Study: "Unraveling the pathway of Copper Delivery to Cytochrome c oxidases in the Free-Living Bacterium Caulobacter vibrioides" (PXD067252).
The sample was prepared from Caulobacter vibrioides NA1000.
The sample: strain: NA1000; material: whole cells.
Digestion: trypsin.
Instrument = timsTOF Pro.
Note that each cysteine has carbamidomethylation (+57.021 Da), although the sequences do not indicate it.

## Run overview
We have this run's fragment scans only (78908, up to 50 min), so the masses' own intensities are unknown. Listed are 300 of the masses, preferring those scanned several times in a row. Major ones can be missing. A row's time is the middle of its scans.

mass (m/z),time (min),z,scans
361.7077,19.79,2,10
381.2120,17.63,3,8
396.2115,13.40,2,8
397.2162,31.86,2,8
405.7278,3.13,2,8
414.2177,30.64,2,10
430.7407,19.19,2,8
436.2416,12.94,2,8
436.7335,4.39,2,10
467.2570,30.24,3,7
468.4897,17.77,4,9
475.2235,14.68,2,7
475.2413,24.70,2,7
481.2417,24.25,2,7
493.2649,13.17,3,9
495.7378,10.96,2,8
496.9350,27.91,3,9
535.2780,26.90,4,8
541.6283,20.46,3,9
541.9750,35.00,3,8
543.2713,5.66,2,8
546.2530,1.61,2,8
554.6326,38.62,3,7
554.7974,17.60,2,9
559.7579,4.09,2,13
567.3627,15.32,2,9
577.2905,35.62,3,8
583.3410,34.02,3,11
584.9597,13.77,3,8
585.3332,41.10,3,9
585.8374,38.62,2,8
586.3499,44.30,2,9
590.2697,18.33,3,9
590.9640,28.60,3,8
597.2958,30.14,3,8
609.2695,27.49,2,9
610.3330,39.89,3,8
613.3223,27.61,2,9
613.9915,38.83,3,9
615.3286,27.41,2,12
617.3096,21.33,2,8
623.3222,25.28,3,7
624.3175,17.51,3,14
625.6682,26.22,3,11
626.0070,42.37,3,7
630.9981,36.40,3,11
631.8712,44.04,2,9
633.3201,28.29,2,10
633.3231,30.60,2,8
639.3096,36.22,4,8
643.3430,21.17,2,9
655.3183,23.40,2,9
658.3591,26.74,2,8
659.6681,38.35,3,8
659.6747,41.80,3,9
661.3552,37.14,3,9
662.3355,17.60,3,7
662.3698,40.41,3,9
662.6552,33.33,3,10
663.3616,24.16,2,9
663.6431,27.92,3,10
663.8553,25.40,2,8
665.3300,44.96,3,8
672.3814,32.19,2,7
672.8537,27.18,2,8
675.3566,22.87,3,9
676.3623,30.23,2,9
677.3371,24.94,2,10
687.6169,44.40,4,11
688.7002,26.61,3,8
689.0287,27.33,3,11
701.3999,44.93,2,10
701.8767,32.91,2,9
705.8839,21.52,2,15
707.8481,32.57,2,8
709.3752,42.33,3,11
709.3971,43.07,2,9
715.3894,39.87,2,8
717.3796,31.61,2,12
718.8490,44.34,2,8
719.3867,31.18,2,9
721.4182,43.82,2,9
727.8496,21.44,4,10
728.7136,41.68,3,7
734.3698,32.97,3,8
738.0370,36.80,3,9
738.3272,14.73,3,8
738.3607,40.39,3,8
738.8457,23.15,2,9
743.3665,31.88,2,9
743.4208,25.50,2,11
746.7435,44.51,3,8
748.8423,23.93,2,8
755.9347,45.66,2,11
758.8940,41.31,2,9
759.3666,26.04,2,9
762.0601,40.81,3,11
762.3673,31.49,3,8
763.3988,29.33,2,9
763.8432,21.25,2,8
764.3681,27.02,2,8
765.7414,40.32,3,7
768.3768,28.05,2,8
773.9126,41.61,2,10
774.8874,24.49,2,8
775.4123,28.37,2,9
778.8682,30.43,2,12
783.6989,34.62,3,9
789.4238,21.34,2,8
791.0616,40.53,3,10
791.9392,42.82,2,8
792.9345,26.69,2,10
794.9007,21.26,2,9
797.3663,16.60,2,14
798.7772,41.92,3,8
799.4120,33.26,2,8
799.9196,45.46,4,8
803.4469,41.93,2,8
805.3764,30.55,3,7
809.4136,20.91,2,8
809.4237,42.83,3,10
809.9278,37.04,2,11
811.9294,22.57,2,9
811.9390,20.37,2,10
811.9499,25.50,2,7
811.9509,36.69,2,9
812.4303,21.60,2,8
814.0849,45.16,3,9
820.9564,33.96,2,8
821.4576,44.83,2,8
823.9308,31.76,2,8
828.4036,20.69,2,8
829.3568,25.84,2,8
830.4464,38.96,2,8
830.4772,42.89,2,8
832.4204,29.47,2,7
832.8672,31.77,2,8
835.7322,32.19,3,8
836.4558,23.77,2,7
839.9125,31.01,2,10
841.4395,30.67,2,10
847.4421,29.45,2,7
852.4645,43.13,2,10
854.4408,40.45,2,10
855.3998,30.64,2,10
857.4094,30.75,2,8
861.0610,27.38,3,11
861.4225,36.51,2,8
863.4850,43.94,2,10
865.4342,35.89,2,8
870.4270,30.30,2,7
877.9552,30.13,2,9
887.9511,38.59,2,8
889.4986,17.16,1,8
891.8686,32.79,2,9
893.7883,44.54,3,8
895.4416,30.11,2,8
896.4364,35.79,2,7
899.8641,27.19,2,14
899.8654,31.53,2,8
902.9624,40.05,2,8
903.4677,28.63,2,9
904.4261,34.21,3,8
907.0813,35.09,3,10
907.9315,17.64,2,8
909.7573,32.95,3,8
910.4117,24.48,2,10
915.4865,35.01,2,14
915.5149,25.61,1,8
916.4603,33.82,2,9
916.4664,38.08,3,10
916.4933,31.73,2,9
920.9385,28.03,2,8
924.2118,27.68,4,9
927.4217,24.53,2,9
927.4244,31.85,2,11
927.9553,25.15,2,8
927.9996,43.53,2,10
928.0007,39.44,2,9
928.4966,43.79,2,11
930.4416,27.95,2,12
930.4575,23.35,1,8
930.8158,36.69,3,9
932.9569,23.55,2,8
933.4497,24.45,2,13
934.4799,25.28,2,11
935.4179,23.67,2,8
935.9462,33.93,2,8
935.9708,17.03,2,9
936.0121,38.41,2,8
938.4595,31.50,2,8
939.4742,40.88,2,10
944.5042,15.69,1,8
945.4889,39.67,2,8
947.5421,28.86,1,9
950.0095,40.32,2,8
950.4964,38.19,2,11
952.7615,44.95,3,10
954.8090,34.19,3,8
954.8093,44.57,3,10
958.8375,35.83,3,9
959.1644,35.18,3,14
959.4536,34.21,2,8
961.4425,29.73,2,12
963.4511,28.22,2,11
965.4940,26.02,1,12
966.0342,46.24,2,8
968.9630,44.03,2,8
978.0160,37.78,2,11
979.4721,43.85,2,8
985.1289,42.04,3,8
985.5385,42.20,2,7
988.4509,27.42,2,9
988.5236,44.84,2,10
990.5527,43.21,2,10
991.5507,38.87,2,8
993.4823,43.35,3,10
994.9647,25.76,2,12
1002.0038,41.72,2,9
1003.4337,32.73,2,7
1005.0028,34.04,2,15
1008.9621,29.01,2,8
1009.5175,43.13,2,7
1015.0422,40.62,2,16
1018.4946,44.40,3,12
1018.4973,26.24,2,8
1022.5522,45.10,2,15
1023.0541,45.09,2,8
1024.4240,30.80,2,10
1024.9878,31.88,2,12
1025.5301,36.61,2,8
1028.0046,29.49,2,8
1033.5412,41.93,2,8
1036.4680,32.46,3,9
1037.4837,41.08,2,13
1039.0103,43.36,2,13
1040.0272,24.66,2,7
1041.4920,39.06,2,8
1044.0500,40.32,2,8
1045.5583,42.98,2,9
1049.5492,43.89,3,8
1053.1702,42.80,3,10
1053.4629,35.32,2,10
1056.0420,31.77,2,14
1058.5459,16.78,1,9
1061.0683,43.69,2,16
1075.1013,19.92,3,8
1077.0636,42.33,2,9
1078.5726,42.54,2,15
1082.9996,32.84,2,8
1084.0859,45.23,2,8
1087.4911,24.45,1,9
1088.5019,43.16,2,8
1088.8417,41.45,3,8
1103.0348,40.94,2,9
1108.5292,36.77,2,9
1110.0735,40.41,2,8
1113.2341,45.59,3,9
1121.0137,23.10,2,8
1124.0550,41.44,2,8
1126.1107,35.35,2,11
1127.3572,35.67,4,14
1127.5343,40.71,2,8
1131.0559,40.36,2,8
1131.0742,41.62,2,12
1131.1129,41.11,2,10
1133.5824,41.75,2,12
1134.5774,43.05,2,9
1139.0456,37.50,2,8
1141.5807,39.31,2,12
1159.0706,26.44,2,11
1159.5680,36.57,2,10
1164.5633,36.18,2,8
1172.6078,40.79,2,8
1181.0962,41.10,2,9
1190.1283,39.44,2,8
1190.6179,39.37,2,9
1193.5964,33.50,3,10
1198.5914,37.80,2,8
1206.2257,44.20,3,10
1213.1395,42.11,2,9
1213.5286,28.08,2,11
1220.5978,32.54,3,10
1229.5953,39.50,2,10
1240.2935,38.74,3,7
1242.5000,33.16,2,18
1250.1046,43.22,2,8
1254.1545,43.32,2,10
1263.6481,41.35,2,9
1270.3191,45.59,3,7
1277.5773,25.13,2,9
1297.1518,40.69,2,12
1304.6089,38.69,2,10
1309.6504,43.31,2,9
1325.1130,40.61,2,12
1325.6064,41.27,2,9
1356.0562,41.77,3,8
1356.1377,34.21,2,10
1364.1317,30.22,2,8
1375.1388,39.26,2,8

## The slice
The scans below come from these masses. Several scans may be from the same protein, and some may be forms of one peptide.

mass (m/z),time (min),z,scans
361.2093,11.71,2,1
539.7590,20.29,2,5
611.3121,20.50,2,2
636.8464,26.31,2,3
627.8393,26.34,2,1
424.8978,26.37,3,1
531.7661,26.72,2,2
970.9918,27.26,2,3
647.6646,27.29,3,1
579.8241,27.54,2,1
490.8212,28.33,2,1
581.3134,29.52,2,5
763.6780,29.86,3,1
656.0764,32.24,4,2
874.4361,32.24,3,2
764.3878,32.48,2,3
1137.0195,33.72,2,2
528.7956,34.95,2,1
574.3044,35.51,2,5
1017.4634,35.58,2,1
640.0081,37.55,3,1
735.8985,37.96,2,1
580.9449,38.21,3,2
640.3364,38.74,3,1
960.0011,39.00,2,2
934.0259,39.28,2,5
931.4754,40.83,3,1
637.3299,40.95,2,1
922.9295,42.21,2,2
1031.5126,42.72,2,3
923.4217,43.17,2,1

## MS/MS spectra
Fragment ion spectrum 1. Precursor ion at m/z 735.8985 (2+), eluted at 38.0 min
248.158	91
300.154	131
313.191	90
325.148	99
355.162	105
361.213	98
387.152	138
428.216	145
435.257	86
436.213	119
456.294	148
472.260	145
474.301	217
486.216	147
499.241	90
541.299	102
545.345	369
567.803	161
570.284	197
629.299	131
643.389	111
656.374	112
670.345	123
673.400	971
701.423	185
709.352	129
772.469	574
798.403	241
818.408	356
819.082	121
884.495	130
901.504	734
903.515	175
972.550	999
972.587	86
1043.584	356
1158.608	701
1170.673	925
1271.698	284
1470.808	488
Ions assigned:
972.550 → y9
673.400 → y6
901.504 → y8
1158.608 → y11
772.469 → y7
545.345 → y5
1043.584 → y10
1271.698 → y12
798.403 → b8
474.301 → y4
570.284 → b6
456.294 → y4-H2O
428.216 → b4
387.152 → int. DAAE
300.154 → int. LDA
884.495 → y8-NH3
656.374 → y6-NH3
361.213 → y3
313.191 → b3
499.241 → b5
Proposed sequence: AQLDAAEVQALVSR
How sure: very strong
Could also be: n/a
Source protein: Periplasmic multidrug efflux lipoprotein (CCNA_01865, A0A0H3C8Z7)

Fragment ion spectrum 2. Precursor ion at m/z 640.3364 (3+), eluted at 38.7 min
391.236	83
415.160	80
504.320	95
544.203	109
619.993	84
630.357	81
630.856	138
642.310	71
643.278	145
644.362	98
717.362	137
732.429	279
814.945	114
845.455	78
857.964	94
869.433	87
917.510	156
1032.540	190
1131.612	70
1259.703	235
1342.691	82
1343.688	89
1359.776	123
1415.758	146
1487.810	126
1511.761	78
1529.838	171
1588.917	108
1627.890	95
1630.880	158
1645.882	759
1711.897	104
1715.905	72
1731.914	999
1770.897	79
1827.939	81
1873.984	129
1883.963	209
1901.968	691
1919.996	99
Ions assigned:
1645.882 → y15
732.429 → y6
1259.703 → y11
1032.540 → y9
917.510 → y8
643.278 → b12-NH3^2
1487.810 → y13
504.320 → y4
1627.890 → y15-H2O
857.964 → y16-H2O^2
391.236 → y3
630.357 → y11^2
1715.905 → y16-NH3
1131.612 → y10
Proposed sequence: WSGTEVKVDGQDLLIMK
How sure: very strong
Could also be: n/a
Source protein: Co-chaperonin GroES (groES, B8H164)

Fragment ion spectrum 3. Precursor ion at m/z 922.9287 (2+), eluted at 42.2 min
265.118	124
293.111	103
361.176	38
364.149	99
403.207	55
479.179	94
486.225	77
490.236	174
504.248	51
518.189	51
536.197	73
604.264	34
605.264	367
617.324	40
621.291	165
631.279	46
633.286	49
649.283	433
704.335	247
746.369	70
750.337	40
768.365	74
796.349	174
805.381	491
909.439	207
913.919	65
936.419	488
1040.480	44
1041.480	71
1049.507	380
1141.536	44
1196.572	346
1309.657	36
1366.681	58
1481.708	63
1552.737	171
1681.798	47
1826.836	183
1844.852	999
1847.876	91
Ions assigned:
1844.852 → p
805.381 → y7
936.419 → y8
649.283 → b6
1049.507 → y9
605.264 → y5
1196.572 → y10
704.335 → y6
909.439 → b8
796.349 → b7
490.236 → y4
1552.737 → y14
621.291 → a6
265.118 → a2
293.111 → b2
364.149 → b3
479.179 → b4
768.365 → y14-NH3^2
536.197 → b5
913.919 → p-H2O^2
1481.708 → y13
1366.681 → y12
403.207 → y3
518.189 → b5-H2O
1681.798 → y15
631.279 → b6-H2O
1040.480 → b9
1141.536 → b10
1309.657 → y11
Proposed sequence: YEADGLFLMTVDSNNR
How sure: very strong
Could also be: n/a
Source protein: RND family efflux transporter, MFP subunit (CCNA_03300, A0A0H3CC02)

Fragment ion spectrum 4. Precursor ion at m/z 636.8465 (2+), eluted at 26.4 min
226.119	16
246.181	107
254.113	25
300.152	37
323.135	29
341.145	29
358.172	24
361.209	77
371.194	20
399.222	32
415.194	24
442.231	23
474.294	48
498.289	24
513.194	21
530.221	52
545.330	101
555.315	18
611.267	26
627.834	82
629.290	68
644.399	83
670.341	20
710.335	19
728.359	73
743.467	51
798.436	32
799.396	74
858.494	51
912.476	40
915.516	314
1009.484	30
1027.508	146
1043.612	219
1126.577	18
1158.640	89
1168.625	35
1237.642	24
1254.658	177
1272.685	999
Ions assigned:
1272.685 → p
915.516 → y9
1043.612 → y10
1027.508 → b10
246.181 → y2
545.330 → y5
1158.640 → y11
644.399 → y6
627.834 → p-H2O^2
361.209 → y3
799.396 → b8
728.359 → b7
629.290 → b6
530.221 → b5
858.494 → y8
743.467 → y7
474.294 → y4
912.476 → b9
399.222 → int. VALD
341.145 → b3-NH3
358.172 → b3
415.194 → b4
513.194 → b5-NH3
371.194 → int. GDVV
1126.577 → b11
Proposed sequence: NDKGDVVALDVK
How sure: very strong
Could also be: n/a
Source protein: Co-chaperonin GroES (groES, B8H164)

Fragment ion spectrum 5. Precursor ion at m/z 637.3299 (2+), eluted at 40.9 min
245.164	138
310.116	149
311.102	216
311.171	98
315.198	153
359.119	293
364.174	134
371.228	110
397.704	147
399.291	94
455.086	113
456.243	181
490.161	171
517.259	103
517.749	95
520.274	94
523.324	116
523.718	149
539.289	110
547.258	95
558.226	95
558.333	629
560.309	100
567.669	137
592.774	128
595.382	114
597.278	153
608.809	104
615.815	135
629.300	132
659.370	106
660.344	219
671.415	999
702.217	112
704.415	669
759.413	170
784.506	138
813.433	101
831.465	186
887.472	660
Ions assigned:
671.415 → y7
558.333 → y6
359.119 → b3
490.161 → b4
784.506 → y8
Proposed sequence: NEDMILGLVGGR
How sure: strong
Could also be: n/a
Source protein: 3-hydroxy-3-methylglutaryl CoA synthase (CCNA_01498, A0A0H3C882)

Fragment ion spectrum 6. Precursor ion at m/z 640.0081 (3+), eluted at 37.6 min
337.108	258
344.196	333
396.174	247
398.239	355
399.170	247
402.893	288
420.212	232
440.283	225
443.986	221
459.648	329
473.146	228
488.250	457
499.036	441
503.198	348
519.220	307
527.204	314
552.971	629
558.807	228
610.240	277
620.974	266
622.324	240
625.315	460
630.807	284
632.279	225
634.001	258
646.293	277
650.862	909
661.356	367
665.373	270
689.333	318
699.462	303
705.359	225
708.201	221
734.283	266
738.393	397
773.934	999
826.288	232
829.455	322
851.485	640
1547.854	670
Ions assigned:
773.934 → y14^2
650.862 → y12^2
851.485 → y7
625.315 → y5
488.250 → y4
738.393 → y6
829.455 → y15-NH3^2
689.333 → b7
519.220 → b5
634.001 → p-H2O^3
558.807 → y10^2
Proposed sequence: GGEQFVALGAHLLHQGQR
How sure: very strong
Could also be: n/a
Source protein: Periplasmic multidrug efflux lipoprotein (CCNA_01865, A0A0H3C8Z7)

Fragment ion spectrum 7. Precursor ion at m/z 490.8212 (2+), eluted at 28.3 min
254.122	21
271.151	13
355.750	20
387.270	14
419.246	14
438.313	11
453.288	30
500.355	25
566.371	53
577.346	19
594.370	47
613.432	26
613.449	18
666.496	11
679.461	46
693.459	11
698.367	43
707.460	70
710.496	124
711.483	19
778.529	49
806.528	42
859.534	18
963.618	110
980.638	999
Ions assigned:
980.638 → p
710.496 → y6
707.460 → b6
778.529 → a7
594.370 → b5
679.461 → a6
806.528 → b7
613.432 → y5
500.355 → y4
254.122 → b2-NH3
355.750 → y6^2
577.346 → b5-NH3
387.270 → y3
271.151 → b2
693.459 → y6-NH3
Proposed sequence: NRPLLLVR
How sure: very strong
Could also be: n/a
Source protein: 2-hydroxy-6-oxo-6-phenylhexa-2,4-dienoate hydrolase (CCNA_03749, A0A0H3CDX7)

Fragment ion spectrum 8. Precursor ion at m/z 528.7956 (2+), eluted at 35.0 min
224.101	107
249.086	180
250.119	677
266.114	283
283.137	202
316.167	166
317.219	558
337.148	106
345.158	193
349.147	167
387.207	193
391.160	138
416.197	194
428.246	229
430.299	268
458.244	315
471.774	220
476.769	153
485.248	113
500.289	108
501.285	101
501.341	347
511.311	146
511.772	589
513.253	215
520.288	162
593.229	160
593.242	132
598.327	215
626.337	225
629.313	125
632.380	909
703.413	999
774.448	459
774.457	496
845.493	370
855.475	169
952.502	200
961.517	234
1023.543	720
Ions assigned:
703.413 → y7
632.380 → y6
317.219 → y3
774.457 → y8
845.493 → y9
501.341 → y5
266.114 → b3-NH3
430.299 → y4
471.774 → y10^2
513.253 → int. PAAAMA
283.137 → b3
345.158 → int. AAAM
387.207 → int. AMAL
316.167 → int. MAL
520.288 → p-NH3^2
337.148 → b4-NH3
Proposed sequence: NPAAAMALIGK
How sure: very strong
Could also be: n/a
Source protein: DUF72 domain-containing protein (CCNA_03207, A0A0H3CBQ6)

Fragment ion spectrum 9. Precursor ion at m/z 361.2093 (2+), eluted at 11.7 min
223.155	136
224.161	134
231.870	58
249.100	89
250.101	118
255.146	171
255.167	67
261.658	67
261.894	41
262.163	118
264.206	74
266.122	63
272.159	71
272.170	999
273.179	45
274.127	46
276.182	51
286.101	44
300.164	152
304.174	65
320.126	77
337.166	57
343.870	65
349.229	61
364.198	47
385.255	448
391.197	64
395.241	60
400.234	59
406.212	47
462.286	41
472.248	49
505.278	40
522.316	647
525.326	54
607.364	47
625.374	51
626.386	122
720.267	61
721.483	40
Ions assigned:
272.170 → y2
255.146 → y2-NH3
304.174 → b3-H2O
400.234 → y4
Proposed sequence: LAHAGPR
How sure: strong
Could also be: n/a
Source protein: Periplasmic multidrug efflux lipoprotein (CCNA_01865, A0A0H3C8Z7)

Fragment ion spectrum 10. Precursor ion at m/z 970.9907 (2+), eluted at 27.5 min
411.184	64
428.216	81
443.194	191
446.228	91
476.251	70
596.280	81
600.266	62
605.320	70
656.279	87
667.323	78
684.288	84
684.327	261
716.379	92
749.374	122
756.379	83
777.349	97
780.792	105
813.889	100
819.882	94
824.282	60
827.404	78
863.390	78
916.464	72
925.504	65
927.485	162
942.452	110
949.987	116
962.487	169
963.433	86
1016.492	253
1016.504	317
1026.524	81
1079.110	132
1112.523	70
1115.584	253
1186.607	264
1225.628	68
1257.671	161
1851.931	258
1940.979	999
Ions assigned:
1940.979 → p
1016.504 → y10
1186.607 → y12
684.327 → b6
1851.931 → y18-H2O
1115.584 → y11
962.487 → p-NH3^2
1257.671 → y13
716.379 → y7
446.228 → y4
428.216 → b4
1026.524 → b10
827.404 → y8-NH3
1225.628 → b12
411.184 → b4-NH3
Proposed sequence: AQIDQQAAVTAQAQAEAAR
How sure: strong
Could also be: n/a
Source protein: RND family efflux transporter, MFP subunit (CCNA_03300, A0A0H3CC02)

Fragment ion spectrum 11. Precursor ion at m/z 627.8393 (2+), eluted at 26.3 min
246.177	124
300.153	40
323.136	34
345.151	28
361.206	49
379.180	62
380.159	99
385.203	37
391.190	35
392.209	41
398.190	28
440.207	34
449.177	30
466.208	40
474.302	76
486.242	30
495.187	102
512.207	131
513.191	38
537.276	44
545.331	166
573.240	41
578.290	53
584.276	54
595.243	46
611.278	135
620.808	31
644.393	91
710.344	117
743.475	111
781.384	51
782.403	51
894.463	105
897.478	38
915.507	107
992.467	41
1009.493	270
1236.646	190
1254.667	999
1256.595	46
Relative to scan 4, the neutral mass is about 18.01 Da lighter. Shared peaks include that scan's y2, y3, y5, y6, y7 and y9. Moved by the same mass: scan 4's b5 to 512.207, b6 to 611.278, b7 to 710.344, b8 to 781.384, b9 to 894.463.
Ions assigned:
1254.667 → p
1009.493 → b10
545.331 → y5
611.278 → b6
512.207 → b5
246.177 → y2
710.344 → b7
743.475 → y7
915.507 → y9
894.463 → b9
495.187 → b5-NH3
380.159 → b4-NH3
644.393 → y6
781.384 → b8
361.206 → y3
992.467 → b10-NH3
300.153 → int. ALD
385.203 → int. DVVA
391.190 → b8^2
323.136 → b3-NH3
Proposed sequence: ND(-h2o)KGDVVALDVK
How sure: strong
Could also be: n/a
Source protein: Co-chaperonin GroES (groES, B8H164)

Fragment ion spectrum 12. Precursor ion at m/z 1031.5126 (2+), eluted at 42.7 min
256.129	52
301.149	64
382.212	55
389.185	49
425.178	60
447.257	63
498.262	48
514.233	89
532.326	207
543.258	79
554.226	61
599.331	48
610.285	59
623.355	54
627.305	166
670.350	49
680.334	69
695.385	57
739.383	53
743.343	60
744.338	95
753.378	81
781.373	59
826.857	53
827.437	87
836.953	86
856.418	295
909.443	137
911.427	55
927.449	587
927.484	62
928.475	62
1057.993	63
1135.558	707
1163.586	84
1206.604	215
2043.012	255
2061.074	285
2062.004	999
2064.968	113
Ions assigned:
2062.004 → p
1135.558 → y9
927.449 → b10
856.418 → b9
1206.604 → y10
532.326 → y4
909.443 → b10-H2O
301.149 → b3
743.343 → b8
695.385 → y5
Proposed sequence: TQAEGGQALAPPDMYPLFR
How sure: strong
Could also be: n/a
Source protein: 2-hydroxy-6-oxo-6-phenylhexa-2,4-dienoate hydrolase (CCNA_03749, A0A0H3CDX7)

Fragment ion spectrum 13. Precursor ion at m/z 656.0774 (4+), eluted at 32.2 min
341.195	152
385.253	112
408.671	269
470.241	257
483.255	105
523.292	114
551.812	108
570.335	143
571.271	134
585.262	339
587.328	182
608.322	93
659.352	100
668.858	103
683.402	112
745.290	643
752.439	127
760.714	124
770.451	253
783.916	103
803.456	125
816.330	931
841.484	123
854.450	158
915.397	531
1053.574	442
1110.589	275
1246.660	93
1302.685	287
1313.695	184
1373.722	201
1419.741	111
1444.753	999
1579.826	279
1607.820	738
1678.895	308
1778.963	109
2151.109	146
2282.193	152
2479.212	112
Ions assigned:
1444.753 → b14
816.330 → y7
1607.820 → b15
745.290 → y6
915.397 → y8
585.262 → y5
1579.826 → a15
408.671 → y7^2
470.241 → y4
1373.722 → b13
341.195 → y3
571.271 → b6
2479.212 → y22
Proposed sequence: AAEAEVLRPHLEGAYVVACDEHGK
How sure: strong
Could also be: n/a
Source protein: Ribosomal RNA large subunit methyltransferase H (rlmH, Q9A2X3)
Further peaks fit a co-eluting peptide: LSGPDASLNAPLR/2 at m/z 655.86, with y3 385.253, y5 570.335, y7 770.451, y8 841.484, y10 1053.574, y11 1110.589

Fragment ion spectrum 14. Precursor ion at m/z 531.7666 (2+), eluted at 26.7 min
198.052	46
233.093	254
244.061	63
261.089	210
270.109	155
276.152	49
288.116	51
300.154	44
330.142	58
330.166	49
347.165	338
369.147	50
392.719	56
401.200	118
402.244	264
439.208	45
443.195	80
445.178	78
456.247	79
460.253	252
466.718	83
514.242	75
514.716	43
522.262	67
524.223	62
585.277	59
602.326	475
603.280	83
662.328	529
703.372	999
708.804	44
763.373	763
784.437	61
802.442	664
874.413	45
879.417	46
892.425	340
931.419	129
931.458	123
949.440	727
Ions assigned:
763.373 → y7
949.440 → y9
662.328 → y6
892.425 → y8
347.165 → y3
233.093 → int. TM
460.253 → y4
270.109 → int. GET-H2O
931.419 → y9-H2O
401.200 → b4
603.280 → b6
466.718 → y9-NH3^2
514.242 → b5-H2O
585.277 → b6-H2O
330.142 → y3-NH3
288.116 → int. GET
874.413 → y8-H2O
300.154 → b3
Proposed sequence: IGETMALGDR
How sure: very strong
Could also be: n/a
Source protein: TetR-family transcriptional regulator (CCNA_01248, A0A0H3C8Z6)

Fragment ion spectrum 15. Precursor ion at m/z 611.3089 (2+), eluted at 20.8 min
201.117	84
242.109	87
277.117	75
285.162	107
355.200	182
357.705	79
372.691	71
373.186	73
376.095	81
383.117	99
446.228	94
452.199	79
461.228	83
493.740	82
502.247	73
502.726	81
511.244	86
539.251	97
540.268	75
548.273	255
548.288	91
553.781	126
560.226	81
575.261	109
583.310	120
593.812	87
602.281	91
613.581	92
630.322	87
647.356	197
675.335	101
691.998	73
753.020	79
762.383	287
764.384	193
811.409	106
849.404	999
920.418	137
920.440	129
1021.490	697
Ions assigned:
849.404 → y8
1021.490 → y10
762.383 → y7
548.273 → y5
647.356 → y6
355.200 → b4-H2O
920.440 → y9
575.261 → b6
630.322 → y6-NH3
511.244 → y10^2
373.186 → y3-NH3
502.247 → y10-H2O^2
372.691 → y7-H2O^2
Proposed sequence: SITASDVTGSQR
How sure: very strong
Could also be: n/a
Source protein: 3-hydroxy-3-methylglutaryl CoA synthase (CCNA_01498, A0A0H3C882)

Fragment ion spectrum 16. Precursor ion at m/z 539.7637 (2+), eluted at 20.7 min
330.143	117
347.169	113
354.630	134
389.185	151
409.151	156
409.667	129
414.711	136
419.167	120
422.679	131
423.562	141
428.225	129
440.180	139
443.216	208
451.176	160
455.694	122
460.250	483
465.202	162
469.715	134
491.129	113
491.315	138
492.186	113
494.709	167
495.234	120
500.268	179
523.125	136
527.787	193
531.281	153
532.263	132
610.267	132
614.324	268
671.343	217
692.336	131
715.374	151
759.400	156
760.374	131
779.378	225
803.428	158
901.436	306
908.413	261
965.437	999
Compared with scan 14, this peptide measures about 15.99 Da heavier. Recurring here: scan 14's y3 and y4. Shifted by that mass: that scan's y7 to 779.378, y8 to 908.413, y9 to 965.437.
Ions assigned:
965.437 → y9
460.250 → y4
901.436 → y9-CH4SO
614.324 → y6-CH4SO
908.413 → y8
779.378 → y7
531.281 → y5
389.185 → int. M(ox)ALG
715.374 → y7-CH4SO
330.143 → y3-NH3
347.169 → y3
Proposed sequence: IGETM(ox)ALGDR
How sure: very strong
Could also be: n/a
Source protein: TetR-family transcriptional regulator (CCNA_01248, A0A0H3C8Z6)

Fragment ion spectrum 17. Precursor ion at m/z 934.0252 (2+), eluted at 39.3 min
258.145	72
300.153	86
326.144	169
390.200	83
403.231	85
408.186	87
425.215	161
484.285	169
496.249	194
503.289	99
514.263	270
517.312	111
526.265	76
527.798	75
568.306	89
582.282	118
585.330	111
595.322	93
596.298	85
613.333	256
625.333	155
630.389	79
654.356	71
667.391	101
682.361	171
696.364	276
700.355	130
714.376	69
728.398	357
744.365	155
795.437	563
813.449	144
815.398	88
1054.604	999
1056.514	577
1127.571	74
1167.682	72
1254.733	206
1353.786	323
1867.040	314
Ions assigned:
1054.604 → y11
795.437 → b9-H2O
1353.786 → y14
1867.040 → p
514.263 → b6
613.333 → b7
1254.733 → y13
496.249 → b6-H2O
682.361 → b8-H2O
326.144 → b4-H2O
425.215 → b5-H2O
813.449 → b9
700.355 → b8
517.312 → y5
595.322 → b7-H2O
596.298 → b7-NH3
630.389 → y6
527.798 → y11^2
1167.682 → y12
258.145 → int. SVA
Proposed sequence: AGQSVAVSLPAGQALSGVVR
How sure: strong
Could also be: n/a
Source protein: RND family efflux transporter, MFP subunit (CCNA_03300, A0A0H3CC02)

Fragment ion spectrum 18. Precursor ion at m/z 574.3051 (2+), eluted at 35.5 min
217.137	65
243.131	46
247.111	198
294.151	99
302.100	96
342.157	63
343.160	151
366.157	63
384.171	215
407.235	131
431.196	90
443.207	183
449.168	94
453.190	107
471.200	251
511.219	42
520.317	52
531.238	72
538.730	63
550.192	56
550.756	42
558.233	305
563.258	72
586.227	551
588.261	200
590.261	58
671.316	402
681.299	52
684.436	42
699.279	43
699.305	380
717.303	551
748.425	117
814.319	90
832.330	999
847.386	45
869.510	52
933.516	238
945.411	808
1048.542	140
Ions assigned:
933.516 → y8
1048.542 → y9
407.235 → y3
748.425 → y6
294.151 → y2
869.510 → y8-CH4SO
520.317 → y4
684.436 → y6-CH4SO
Proposed sequence: VDGQDLLIM(ox)K
How sure: strong
Could also be: n/a
Source protein: Co-chaperonin GroES (groES, B8H164)

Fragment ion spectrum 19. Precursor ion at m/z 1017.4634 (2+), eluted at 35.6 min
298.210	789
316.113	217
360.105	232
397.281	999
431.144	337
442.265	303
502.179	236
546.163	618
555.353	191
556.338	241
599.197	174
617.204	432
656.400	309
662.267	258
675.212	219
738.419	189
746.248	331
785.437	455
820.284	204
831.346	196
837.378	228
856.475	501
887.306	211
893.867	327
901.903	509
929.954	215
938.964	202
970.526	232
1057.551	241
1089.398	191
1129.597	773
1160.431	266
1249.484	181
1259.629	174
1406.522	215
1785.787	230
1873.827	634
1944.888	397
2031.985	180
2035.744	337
Ions assigned:
397.281 → b4
298.210 → b3
1873.827 → b19
856.475 → b9
785.437 → b8
1944.888 → b20
431.144 → int. EDAD
656.400 → b7
1160.431 → y12-H2O
662.267 → y7
1057.551 → b11
360.105 → int. DDE
970.526 → b10
1785.787 → b18-NH3
316.113 → int. AED
555.353 → b6
1249.484 → y13
Proposed sequence: LALVSATEANSAEDADDEAAA
How sure: very strong
Could also be: n/a
Source protein: Transcriptional regulator, antitoxin protein higA (higA, A0A0H3CCG3)

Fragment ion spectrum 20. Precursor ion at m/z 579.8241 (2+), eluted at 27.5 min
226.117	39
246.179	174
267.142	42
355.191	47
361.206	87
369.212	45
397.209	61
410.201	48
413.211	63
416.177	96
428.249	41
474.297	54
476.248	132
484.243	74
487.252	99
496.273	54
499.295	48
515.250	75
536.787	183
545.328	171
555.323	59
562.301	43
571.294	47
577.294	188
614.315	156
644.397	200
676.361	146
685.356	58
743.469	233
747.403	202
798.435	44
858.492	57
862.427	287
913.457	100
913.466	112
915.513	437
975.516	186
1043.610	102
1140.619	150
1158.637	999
Relative to scan 4, this peptide measures about 114.04 Da lighter. The peaks in common include that scan's y3, y4, y5, y6, y7, y8, y9 and y10. Moved by the same mass: scan 4's b5 to 416.177 (b4 here), b6 to 515.250 (b5 here), b7 to 614.315 (b6 here), b8 to 685.356 (b7 here), b9 to 798.435 (b8 here).
Ions assigned:
1158.637 → p
915.513 → y9
743.469 → y7
644.397 → y6
246.179 → y2
545.328 → y5
614.315 → b6
913.466 → b9
1043.610 → y10
487.252 → a5
416.177 → b4
361.206 → y3
515.250 → b5
685.356 → b7
858.492 → y8
474.297 → y4
798.435 → b8
226.117 → b2-H2O
Proposed sequence: DKGDVVALDVK
How sure: very strong
Could also be: n/a
Source protein: Co-chaperonin GroES (groES, B8H164)

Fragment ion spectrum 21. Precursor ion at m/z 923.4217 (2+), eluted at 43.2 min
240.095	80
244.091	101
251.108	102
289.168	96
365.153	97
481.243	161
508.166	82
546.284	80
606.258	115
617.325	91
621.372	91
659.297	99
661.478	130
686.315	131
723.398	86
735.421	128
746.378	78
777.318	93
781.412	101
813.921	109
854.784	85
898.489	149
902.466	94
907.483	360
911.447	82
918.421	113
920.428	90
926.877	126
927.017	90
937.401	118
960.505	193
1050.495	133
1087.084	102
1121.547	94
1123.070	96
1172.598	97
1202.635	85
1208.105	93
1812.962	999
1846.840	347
Ions assigned:
1050.495 → y9
937.401 → y8
606.258 → y5
Proposed sequence: YEADGLFLMTVDSN(deam)NR
How sure: weak
Could also be: YEADGLFLMTVDSNN(deam)R (very weak)
Source protein: RND family efflux transporter, MFP subunit (CCNA_03300, A0A0H3CC02), if the peptide is right

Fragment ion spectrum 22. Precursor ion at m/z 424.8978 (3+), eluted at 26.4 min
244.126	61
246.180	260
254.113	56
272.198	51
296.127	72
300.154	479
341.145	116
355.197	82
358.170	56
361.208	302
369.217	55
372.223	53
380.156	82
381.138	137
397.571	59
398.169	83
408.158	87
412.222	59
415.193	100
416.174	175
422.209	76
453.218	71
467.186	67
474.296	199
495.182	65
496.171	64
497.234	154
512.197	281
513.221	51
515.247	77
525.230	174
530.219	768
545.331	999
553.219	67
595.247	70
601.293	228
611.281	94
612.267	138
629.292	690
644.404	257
Same neutral mass as scan 4, in a different charge state and at about the same time. The peaks in common include scan 4's b4, b5, b6, y2, y3, y4, y5 and y6.
Ions assigned:
545.331 → y5
530.219 → b5
629.292 → b6
300.154 → int. ALD
361.208 → y3
246.180 → y2
644.404 → y6
601.293 → a6
474.296 → y4
612.267 → b6-NH3
341.145 → b3-NH3
415.193 → b4
611.281 → b6-H2O
398.169 → b4-NH3
358.170 → b3
Proposed sequence: NDKGDVVALDVK
How sure: very strong
Could also be: n/a
Source protein: Co-chaperonin GroES (groES, B8H164)

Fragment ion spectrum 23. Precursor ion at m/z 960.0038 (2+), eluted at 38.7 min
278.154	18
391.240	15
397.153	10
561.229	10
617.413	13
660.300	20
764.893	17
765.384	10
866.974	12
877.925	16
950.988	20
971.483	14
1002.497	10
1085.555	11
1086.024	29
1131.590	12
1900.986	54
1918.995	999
Ions assigned:
1918.995 → p
660.300 → b6
950.988 → p-H2O^2
278.154 → y2
764.893 → b14^2
391.240 → y3
617.413 → y5
1131.590 → y10
866.974 → y16^2
1002.497 → b9
561.229 → b5
Proposed sequence: WSGTEVKVDGQDLLIMK
How sure: strong
Could also be: n/a
Source protein: Co-chaperonin GroES (groES, B8H164)

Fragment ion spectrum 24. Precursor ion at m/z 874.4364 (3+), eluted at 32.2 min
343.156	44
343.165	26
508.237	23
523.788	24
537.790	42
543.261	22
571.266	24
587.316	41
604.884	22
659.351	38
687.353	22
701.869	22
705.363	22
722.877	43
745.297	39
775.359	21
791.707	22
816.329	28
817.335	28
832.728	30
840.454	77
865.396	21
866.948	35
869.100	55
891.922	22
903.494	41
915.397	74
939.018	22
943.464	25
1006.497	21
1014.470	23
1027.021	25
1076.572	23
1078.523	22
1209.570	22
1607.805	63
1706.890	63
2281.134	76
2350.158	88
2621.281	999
The same neutral mass as scan 13, in a different charge state and at about the same time. The peaks in common include scan 13's b6, b15, y6, y7 and y8.
Ions assigned:
2621.281 → p
2350.158 → y21
840.454 → b8
2281.134 → b21
915.397 → y8
1607.805 → b15
1706.890 → b16
722.877 → b14^2
537.790 → b10^2
903.494 → b17^2
745.297 → y6
816.329 → y7
817.335 → y7 M+1
343.165 → b4
571.266 → b6
1014.470 → y9
939.018 → b18^2
687.353 → b13^2
1209.570 → b22^2
Proposed sequence: AAEAEVLRPHLEGAYVVACDEHGK
How sure: very strong
Could also be: n/a
Source protein: Ribosomal RNA large subunit methyltransferase H (rlmH, Q9A2X3)

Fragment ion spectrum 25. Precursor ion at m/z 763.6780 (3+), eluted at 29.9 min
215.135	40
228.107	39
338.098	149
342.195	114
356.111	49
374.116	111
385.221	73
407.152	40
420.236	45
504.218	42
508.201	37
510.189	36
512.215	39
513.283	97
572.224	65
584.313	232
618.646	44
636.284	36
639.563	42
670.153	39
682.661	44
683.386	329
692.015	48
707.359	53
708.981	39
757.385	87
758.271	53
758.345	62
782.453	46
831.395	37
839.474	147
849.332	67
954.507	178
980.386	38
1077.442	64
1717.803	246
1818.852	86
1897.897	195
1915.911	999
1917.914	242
Ions assigned:
1915.911 → y18
683.386 → y6
1717.803 → y16
584.313 → y5
1897.897 → y18-H2O
954.507 → y9
839.474 → y8
342.195 → y6^2
374.116 → b3
513.283 → y4
757.385 → y14^2
1818.852 → y17
385.221 → y3
572.224 → b5
758.271 → b7-H2O
356.111 → b3-H2O
782.453 → y7
420.236 → y8^2
Proposed sequence: EDEPTGM(ox)TSEELDGVVAQTHK
How sure: very strong
Could also be: n/a
Source protein: DUF72 domain-containing protein (CCNA_03207, A0A0H3CBQ6)

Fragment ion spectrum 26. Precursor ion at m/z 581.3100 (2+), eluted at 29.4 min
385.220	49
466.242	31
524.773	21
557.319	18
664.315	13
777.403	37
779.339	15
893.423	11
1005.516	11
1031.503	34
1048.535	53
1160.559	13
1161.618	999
Ions assigned:
1161.618 → p
385.220 → b3
777.403 → y7
1005.516 → y9
Proposed sequence: RLDT(-h2o)GHPEVR
How sure: very weak
Could also be: n/a
Source protein: MecR1-related antirepressor protein (CCNA_03253, A0A0H3CEF0), if the peptide is right

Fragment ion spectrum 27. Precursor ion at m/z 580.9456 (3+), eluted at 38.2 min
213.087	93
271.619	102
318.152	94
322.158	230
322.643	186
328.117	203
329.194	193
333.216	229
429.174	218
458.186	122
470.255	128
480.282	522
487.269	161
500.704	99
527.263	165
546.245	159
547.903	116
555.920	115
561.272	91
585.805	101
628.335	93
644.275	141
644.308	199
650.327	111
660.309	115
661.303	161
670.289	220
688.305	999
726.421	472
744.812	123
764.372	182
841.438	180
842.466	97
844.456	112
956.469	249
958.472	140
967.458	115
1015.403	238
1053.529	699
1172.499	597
Ions assigned:
688.305 → b5
1053.529 → y9
480.282 → y4
726.421 → y6
956.469 → y8
1015.403 → b8
333.216 → y3
670.289 → b5-H2O
328.117 → int. PDD
841.438 → y7
527.263 → y9^2
660.309 → a5
213.087 → int. PD
Proposed sequence: WRDETPDDFVFSVK
How sure: strong
Could also be: n/a
Source protein: DUF72 domain-containing protein (CCNA_03207, A0A0H3CBQ6)

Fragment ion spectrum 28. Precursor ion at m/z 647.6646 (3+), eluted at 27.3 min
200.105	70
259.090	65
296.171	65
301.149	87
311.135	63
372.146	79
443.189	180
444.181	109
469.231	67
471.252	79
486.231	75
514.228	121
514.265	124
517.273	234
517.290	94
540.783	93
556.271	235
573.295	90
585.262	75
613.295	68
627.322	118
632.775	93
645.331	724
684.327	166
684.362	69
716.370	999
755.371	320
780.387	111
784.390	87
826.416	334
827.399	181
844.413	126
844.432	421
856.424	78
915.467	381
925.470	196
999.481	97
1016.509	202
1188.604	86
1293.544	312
Same neutral mass as scan 10, at another charge and at about the same time. The peaks in common include that scan's b6, y7 and y10.
Ions assigned:
716.370 → y7
645.331 → y6
844.432 → y8
915.467 → y9
826.416 → b8
755.371 → b7
556.271 → b5
517.273 → y5
1016.509 → y10
925.470 → b9
827.399 → y8-NH3
443.189 → int. DQQA
684.327 → b6
627.322 → y6-H2O
999.481 → y10-NH3
301.149 → int. TAQ
200.105 → b2
684.362 → y14-H2O^2
Proposed sequence: AQIDQQAAVTAQAQAEAAR
How sure: very strong
Could also be: n/a
Source protein: RND family efflux transporter, MFP subunit (CCNA_03300, A0A0H3CC02)

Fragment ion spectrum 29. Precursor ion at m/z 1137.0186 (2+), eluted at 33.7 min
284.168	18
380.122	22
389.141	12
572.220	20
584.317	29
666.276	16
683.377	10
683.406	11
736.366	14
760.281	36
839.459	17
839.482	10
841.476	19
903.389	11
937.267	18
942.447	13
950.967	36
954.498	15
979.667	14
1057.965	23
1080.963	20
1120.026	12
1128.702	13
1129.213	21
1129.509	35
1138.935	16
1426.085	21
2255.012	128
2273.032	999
Relative to scan 25, the neutral mass is about 15.99 Da lighter. The peaks in common include that scan's b5, y5, y6, y8 and y9.
Ions assigned:
2273.032 → p
760.281 → b7
584.317 → y5
572.220 → b5
284.168 → y2
954.498 → y9
683.377 → y6
839.482 → y8
Proposed sequence: EDEPTGMTSEELDGVVAQTHK
How sure: strong
Could also be: n/a
Source protein: DUF72 domain-containing protein (CCNA_03207, A0A0H3CBQ6)

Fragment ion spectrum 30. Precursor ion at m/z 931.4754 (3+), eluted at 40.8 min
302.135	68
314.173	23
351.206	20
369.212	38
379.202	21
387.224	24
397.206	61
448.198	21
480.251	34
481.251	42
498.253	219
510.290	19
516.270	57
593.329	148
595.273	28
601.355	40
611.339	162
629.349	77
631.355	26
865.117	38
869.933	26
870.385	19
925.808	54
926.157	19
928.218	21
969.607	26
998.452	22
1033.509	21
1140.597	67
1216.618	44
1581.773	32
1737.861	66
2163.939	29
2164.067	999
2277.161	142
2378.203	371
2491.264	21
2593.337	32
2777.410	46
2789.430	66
Ions assigned:
2164.067 → y21
2378.203 → y23
498.253 → b5-H2O
611.339 → b6-H2O
2277.161 → y22
629.349 → b6
302.135 → b3
1737.861 → y17
397.206 → b4-H2O
516.270 → b5
925.808 → p-NH3^3
601.355 → a6
1581.773 → y16
595.273 → y5
387.224 → int. ATIT
998.452 → y9
448.198 → y4
2491.264 → y24
870.385 → y8
Proposed sequence: EATITLPETVRPALGSSAQAFGFEGDK
How sure: strong
Could also be: n/a
Source protein: Periplasmic multidrug efflux lipoprotein (CCNA_01865, A0A0H3C8Z7)

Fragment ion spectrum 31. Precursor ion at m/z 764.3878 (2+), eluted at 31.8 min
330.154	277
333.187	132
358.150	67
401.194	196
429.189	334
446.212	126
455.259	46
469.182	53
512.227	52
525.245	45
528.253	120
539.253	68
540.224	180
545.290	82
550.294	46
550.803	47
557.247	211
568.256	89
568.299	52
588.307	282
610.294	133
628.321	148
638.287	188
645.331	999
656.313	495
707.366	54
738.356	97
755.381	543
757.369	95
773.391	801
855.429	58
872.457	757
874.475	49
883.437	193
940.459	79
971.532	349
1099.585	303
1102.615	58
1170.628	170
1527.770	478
Ions assigned:
645.331 → y7
773.391 → y8
872.457 → y9
755.381 → b8
656.313 → b7
1527.770 → p
971.532 → y10
429.189 → b5
1099.585 → y11
588.307 → y6
330.154 → a4
557.247 → b6
401.194 → a5
883.437 → b9
540.224 → b6-NH3
1170.628 → y12
628.321 → a7
333.187 → y3
738.356 → b8-NH3
940.459 → b10
358.150 → b4
855.429 → y9-NH3
707.366 → y14^2
550.294 → y11^2
455.259 → int. QVVQ
Proposed sequence: GGGWAQVVQGPSAGTR
How sure: very strong
Could also be: n/a
Source protein: RND family efflux transporter, MFP subunit (CCNA_03300, A0A0H3CC02)

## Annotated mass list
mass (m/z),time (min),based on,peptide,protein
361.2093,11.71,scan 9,LAHAGPR,Periplasmic multidrug efflux lipoprotein (A0A0H3C8Z7)
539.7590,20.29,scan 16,IGETM(ox)ALGDR,TetR-family transcriptional regulator (A0A0H3C8Z6)
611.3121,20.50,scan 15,SITASDVTGSQR,3-hydroxy-3-methylglutaryl CoA synthase (A0A0H3C882)
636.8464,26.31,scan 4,NDKGDVVALDVK,groES
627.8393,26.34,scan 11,ND(-h2o)KGDVVALDVK,groES
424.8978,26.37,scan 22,NDKGDVVALDVK,groES
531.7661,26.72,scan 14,IGETMALGDR,TetR-family transcriptional regulator (A0A0H3C8Z6)
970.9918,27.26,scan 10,AQIDQQAAVTAQAQAEAAR,"RND family efflux transporter, MFP subunit (A0A0H3CC02)"
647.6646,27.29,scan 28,AQIDQQAAVTAQAQAEAAR,"RND family efflux transporter, MFP subunit (A0A0H3CC02)"
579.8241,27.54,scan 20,DKGDVVALDVK,groES
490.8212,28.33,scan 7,NRPLLLVR,"2-hydroxy-6-oxo-6-phenylhexa-2,4-dienoate hydrolase (A0A0H3CDX7)"
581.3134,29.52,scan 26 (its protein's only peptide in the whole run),RLDT(-h2o)GHPEVR (only a guess),"MecR1-related antirepressor protein (A0A0H3CEF0), if the peptide is right (rests on one peptide)"
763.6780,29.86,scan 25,EDEPTGM(ox)TSEELDGVVAQTHK,DUF72 domain-containing protein (A0A0H3CBQ6)
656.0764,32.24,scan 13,AAEAEVLRPHLEGAYVVACDEHGK,rlmH
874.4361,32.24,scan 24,AAEAEVLRPHLEGAYVVACDEHGK,rlmH
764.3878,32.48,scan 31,GGGWAQVVQGPSAGTR,"RND family efflux transporter, MFP subunit (A0A0H3CC02)"
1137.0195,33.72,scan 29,EDEPTGMTSEELDGVVAQTHK,DUF72 domain-containing protein (A0A0H3CBQ6)
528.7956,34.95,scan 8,NPAAAMALIGK,DUF72 domain-containing protein (A0A0H3CBQ6)
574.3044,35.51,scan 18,VDGQDLLIM(ox)K,groES
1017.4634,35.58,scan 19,LALVSATEANSAEDADDEAAA,higA
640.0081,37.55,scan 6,GGEQFVALGAHLLHQGQR,Periplasmic multidrug efflux lipoprotein (A0A0H3C8Z7)
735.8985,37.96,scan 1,AQLDAAEVQALVSR,Periplasmic multidrug efflux lipoprotein (A0A0H3C8Z7)
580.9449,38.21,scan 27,WRDETPDDFVFSVK,DUF72 domain-containing protein (A0A0H3CBQ6)
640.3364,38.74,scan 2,WSGTEVKVDGQDLLIMK,groES
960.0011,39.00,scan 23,WSGTEVKVDGQDLLIMK,groES
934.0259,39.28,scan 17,AGQSVAVSLPAGQALSGVVR,"RND family efflux transporter, MFP subunit (A0A0H3CC02)"
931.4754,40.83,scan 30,EATITLPETVRPALGSSAQAFGFEGDK,Periplasmic multidrug efflux lipoprotein (A0A0H3C8Z7)
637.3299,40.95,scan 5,NEDMILGLVGGR,3-hydroxy-3-methylglutaryl CoA synthase (A0A0H3C882)
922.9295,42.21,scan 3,YEADGLFLMTVDSNNR,"RND family efflux transporter, MFP subunit (A0A0H3CC02)"
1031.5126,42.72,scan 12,TQAEGGQALAPPDMYPLFR,"2-hydroxy-6-oxo-6-phenylhexa-2,4-dienoate hydrolase (A0A0H3CDX7)"
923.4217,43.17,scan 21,YEADGLFLMTVDSN(deam)NR (only a guess),"RND family efflux transporter, MFP subunit (A0A0H3CC02), if the peptide is right"

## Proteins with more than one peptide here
- Scans 1, 6, 9 and 30: 4 peptides of Periplasmic multidrug efflux lipoprotein (CCNA_01865, A0A0H3C8Z7). These scans cover residues 151-164, 200-233 and 336-353 of its 362 residues.
- Scans 2, 4, 11, 18, 20, 22 and 23: 4 peptides of Co-chaperonin GroES (groES, B8H164). These scans cover residues 49-60 and 70-86 of its 96 residues.
- Scans 3, 10, 17, 28 and 31: 4 peptides of RND family efflux transporter, MFP subunit (CCNA_03300, A0A0H3CC02). These scans cover residues 123-141, 233-252, 304-319 and 331-346 of its 369 residues. Scan 21 may belong here too.
- Scans 5 and 15: 2 peptides of 3-hydroxy-3-methylglutaryl CoA synthase (CCNA_01498, A0A0H3C882). These scans cover residues 100-111 and 354-365 of its 488 residues.
- Scans 7 and 12: 2 peptides of 2-hydroxy-6-oxo-6-phenylhexa-2,4-dienoate hydrolase (CCNA_03749, A0A0H3CDX7). These scans cover residues 217-235 and 240-247 of its 300 residues.
- Scans 8, 25, 27 and 29: 3 peptides of DUF72 domain-containing protein (CCNA_03207, A0A0H3CBQ6). These scans cover residues 85-98, 223-243 and 262-272 of its 275 residues.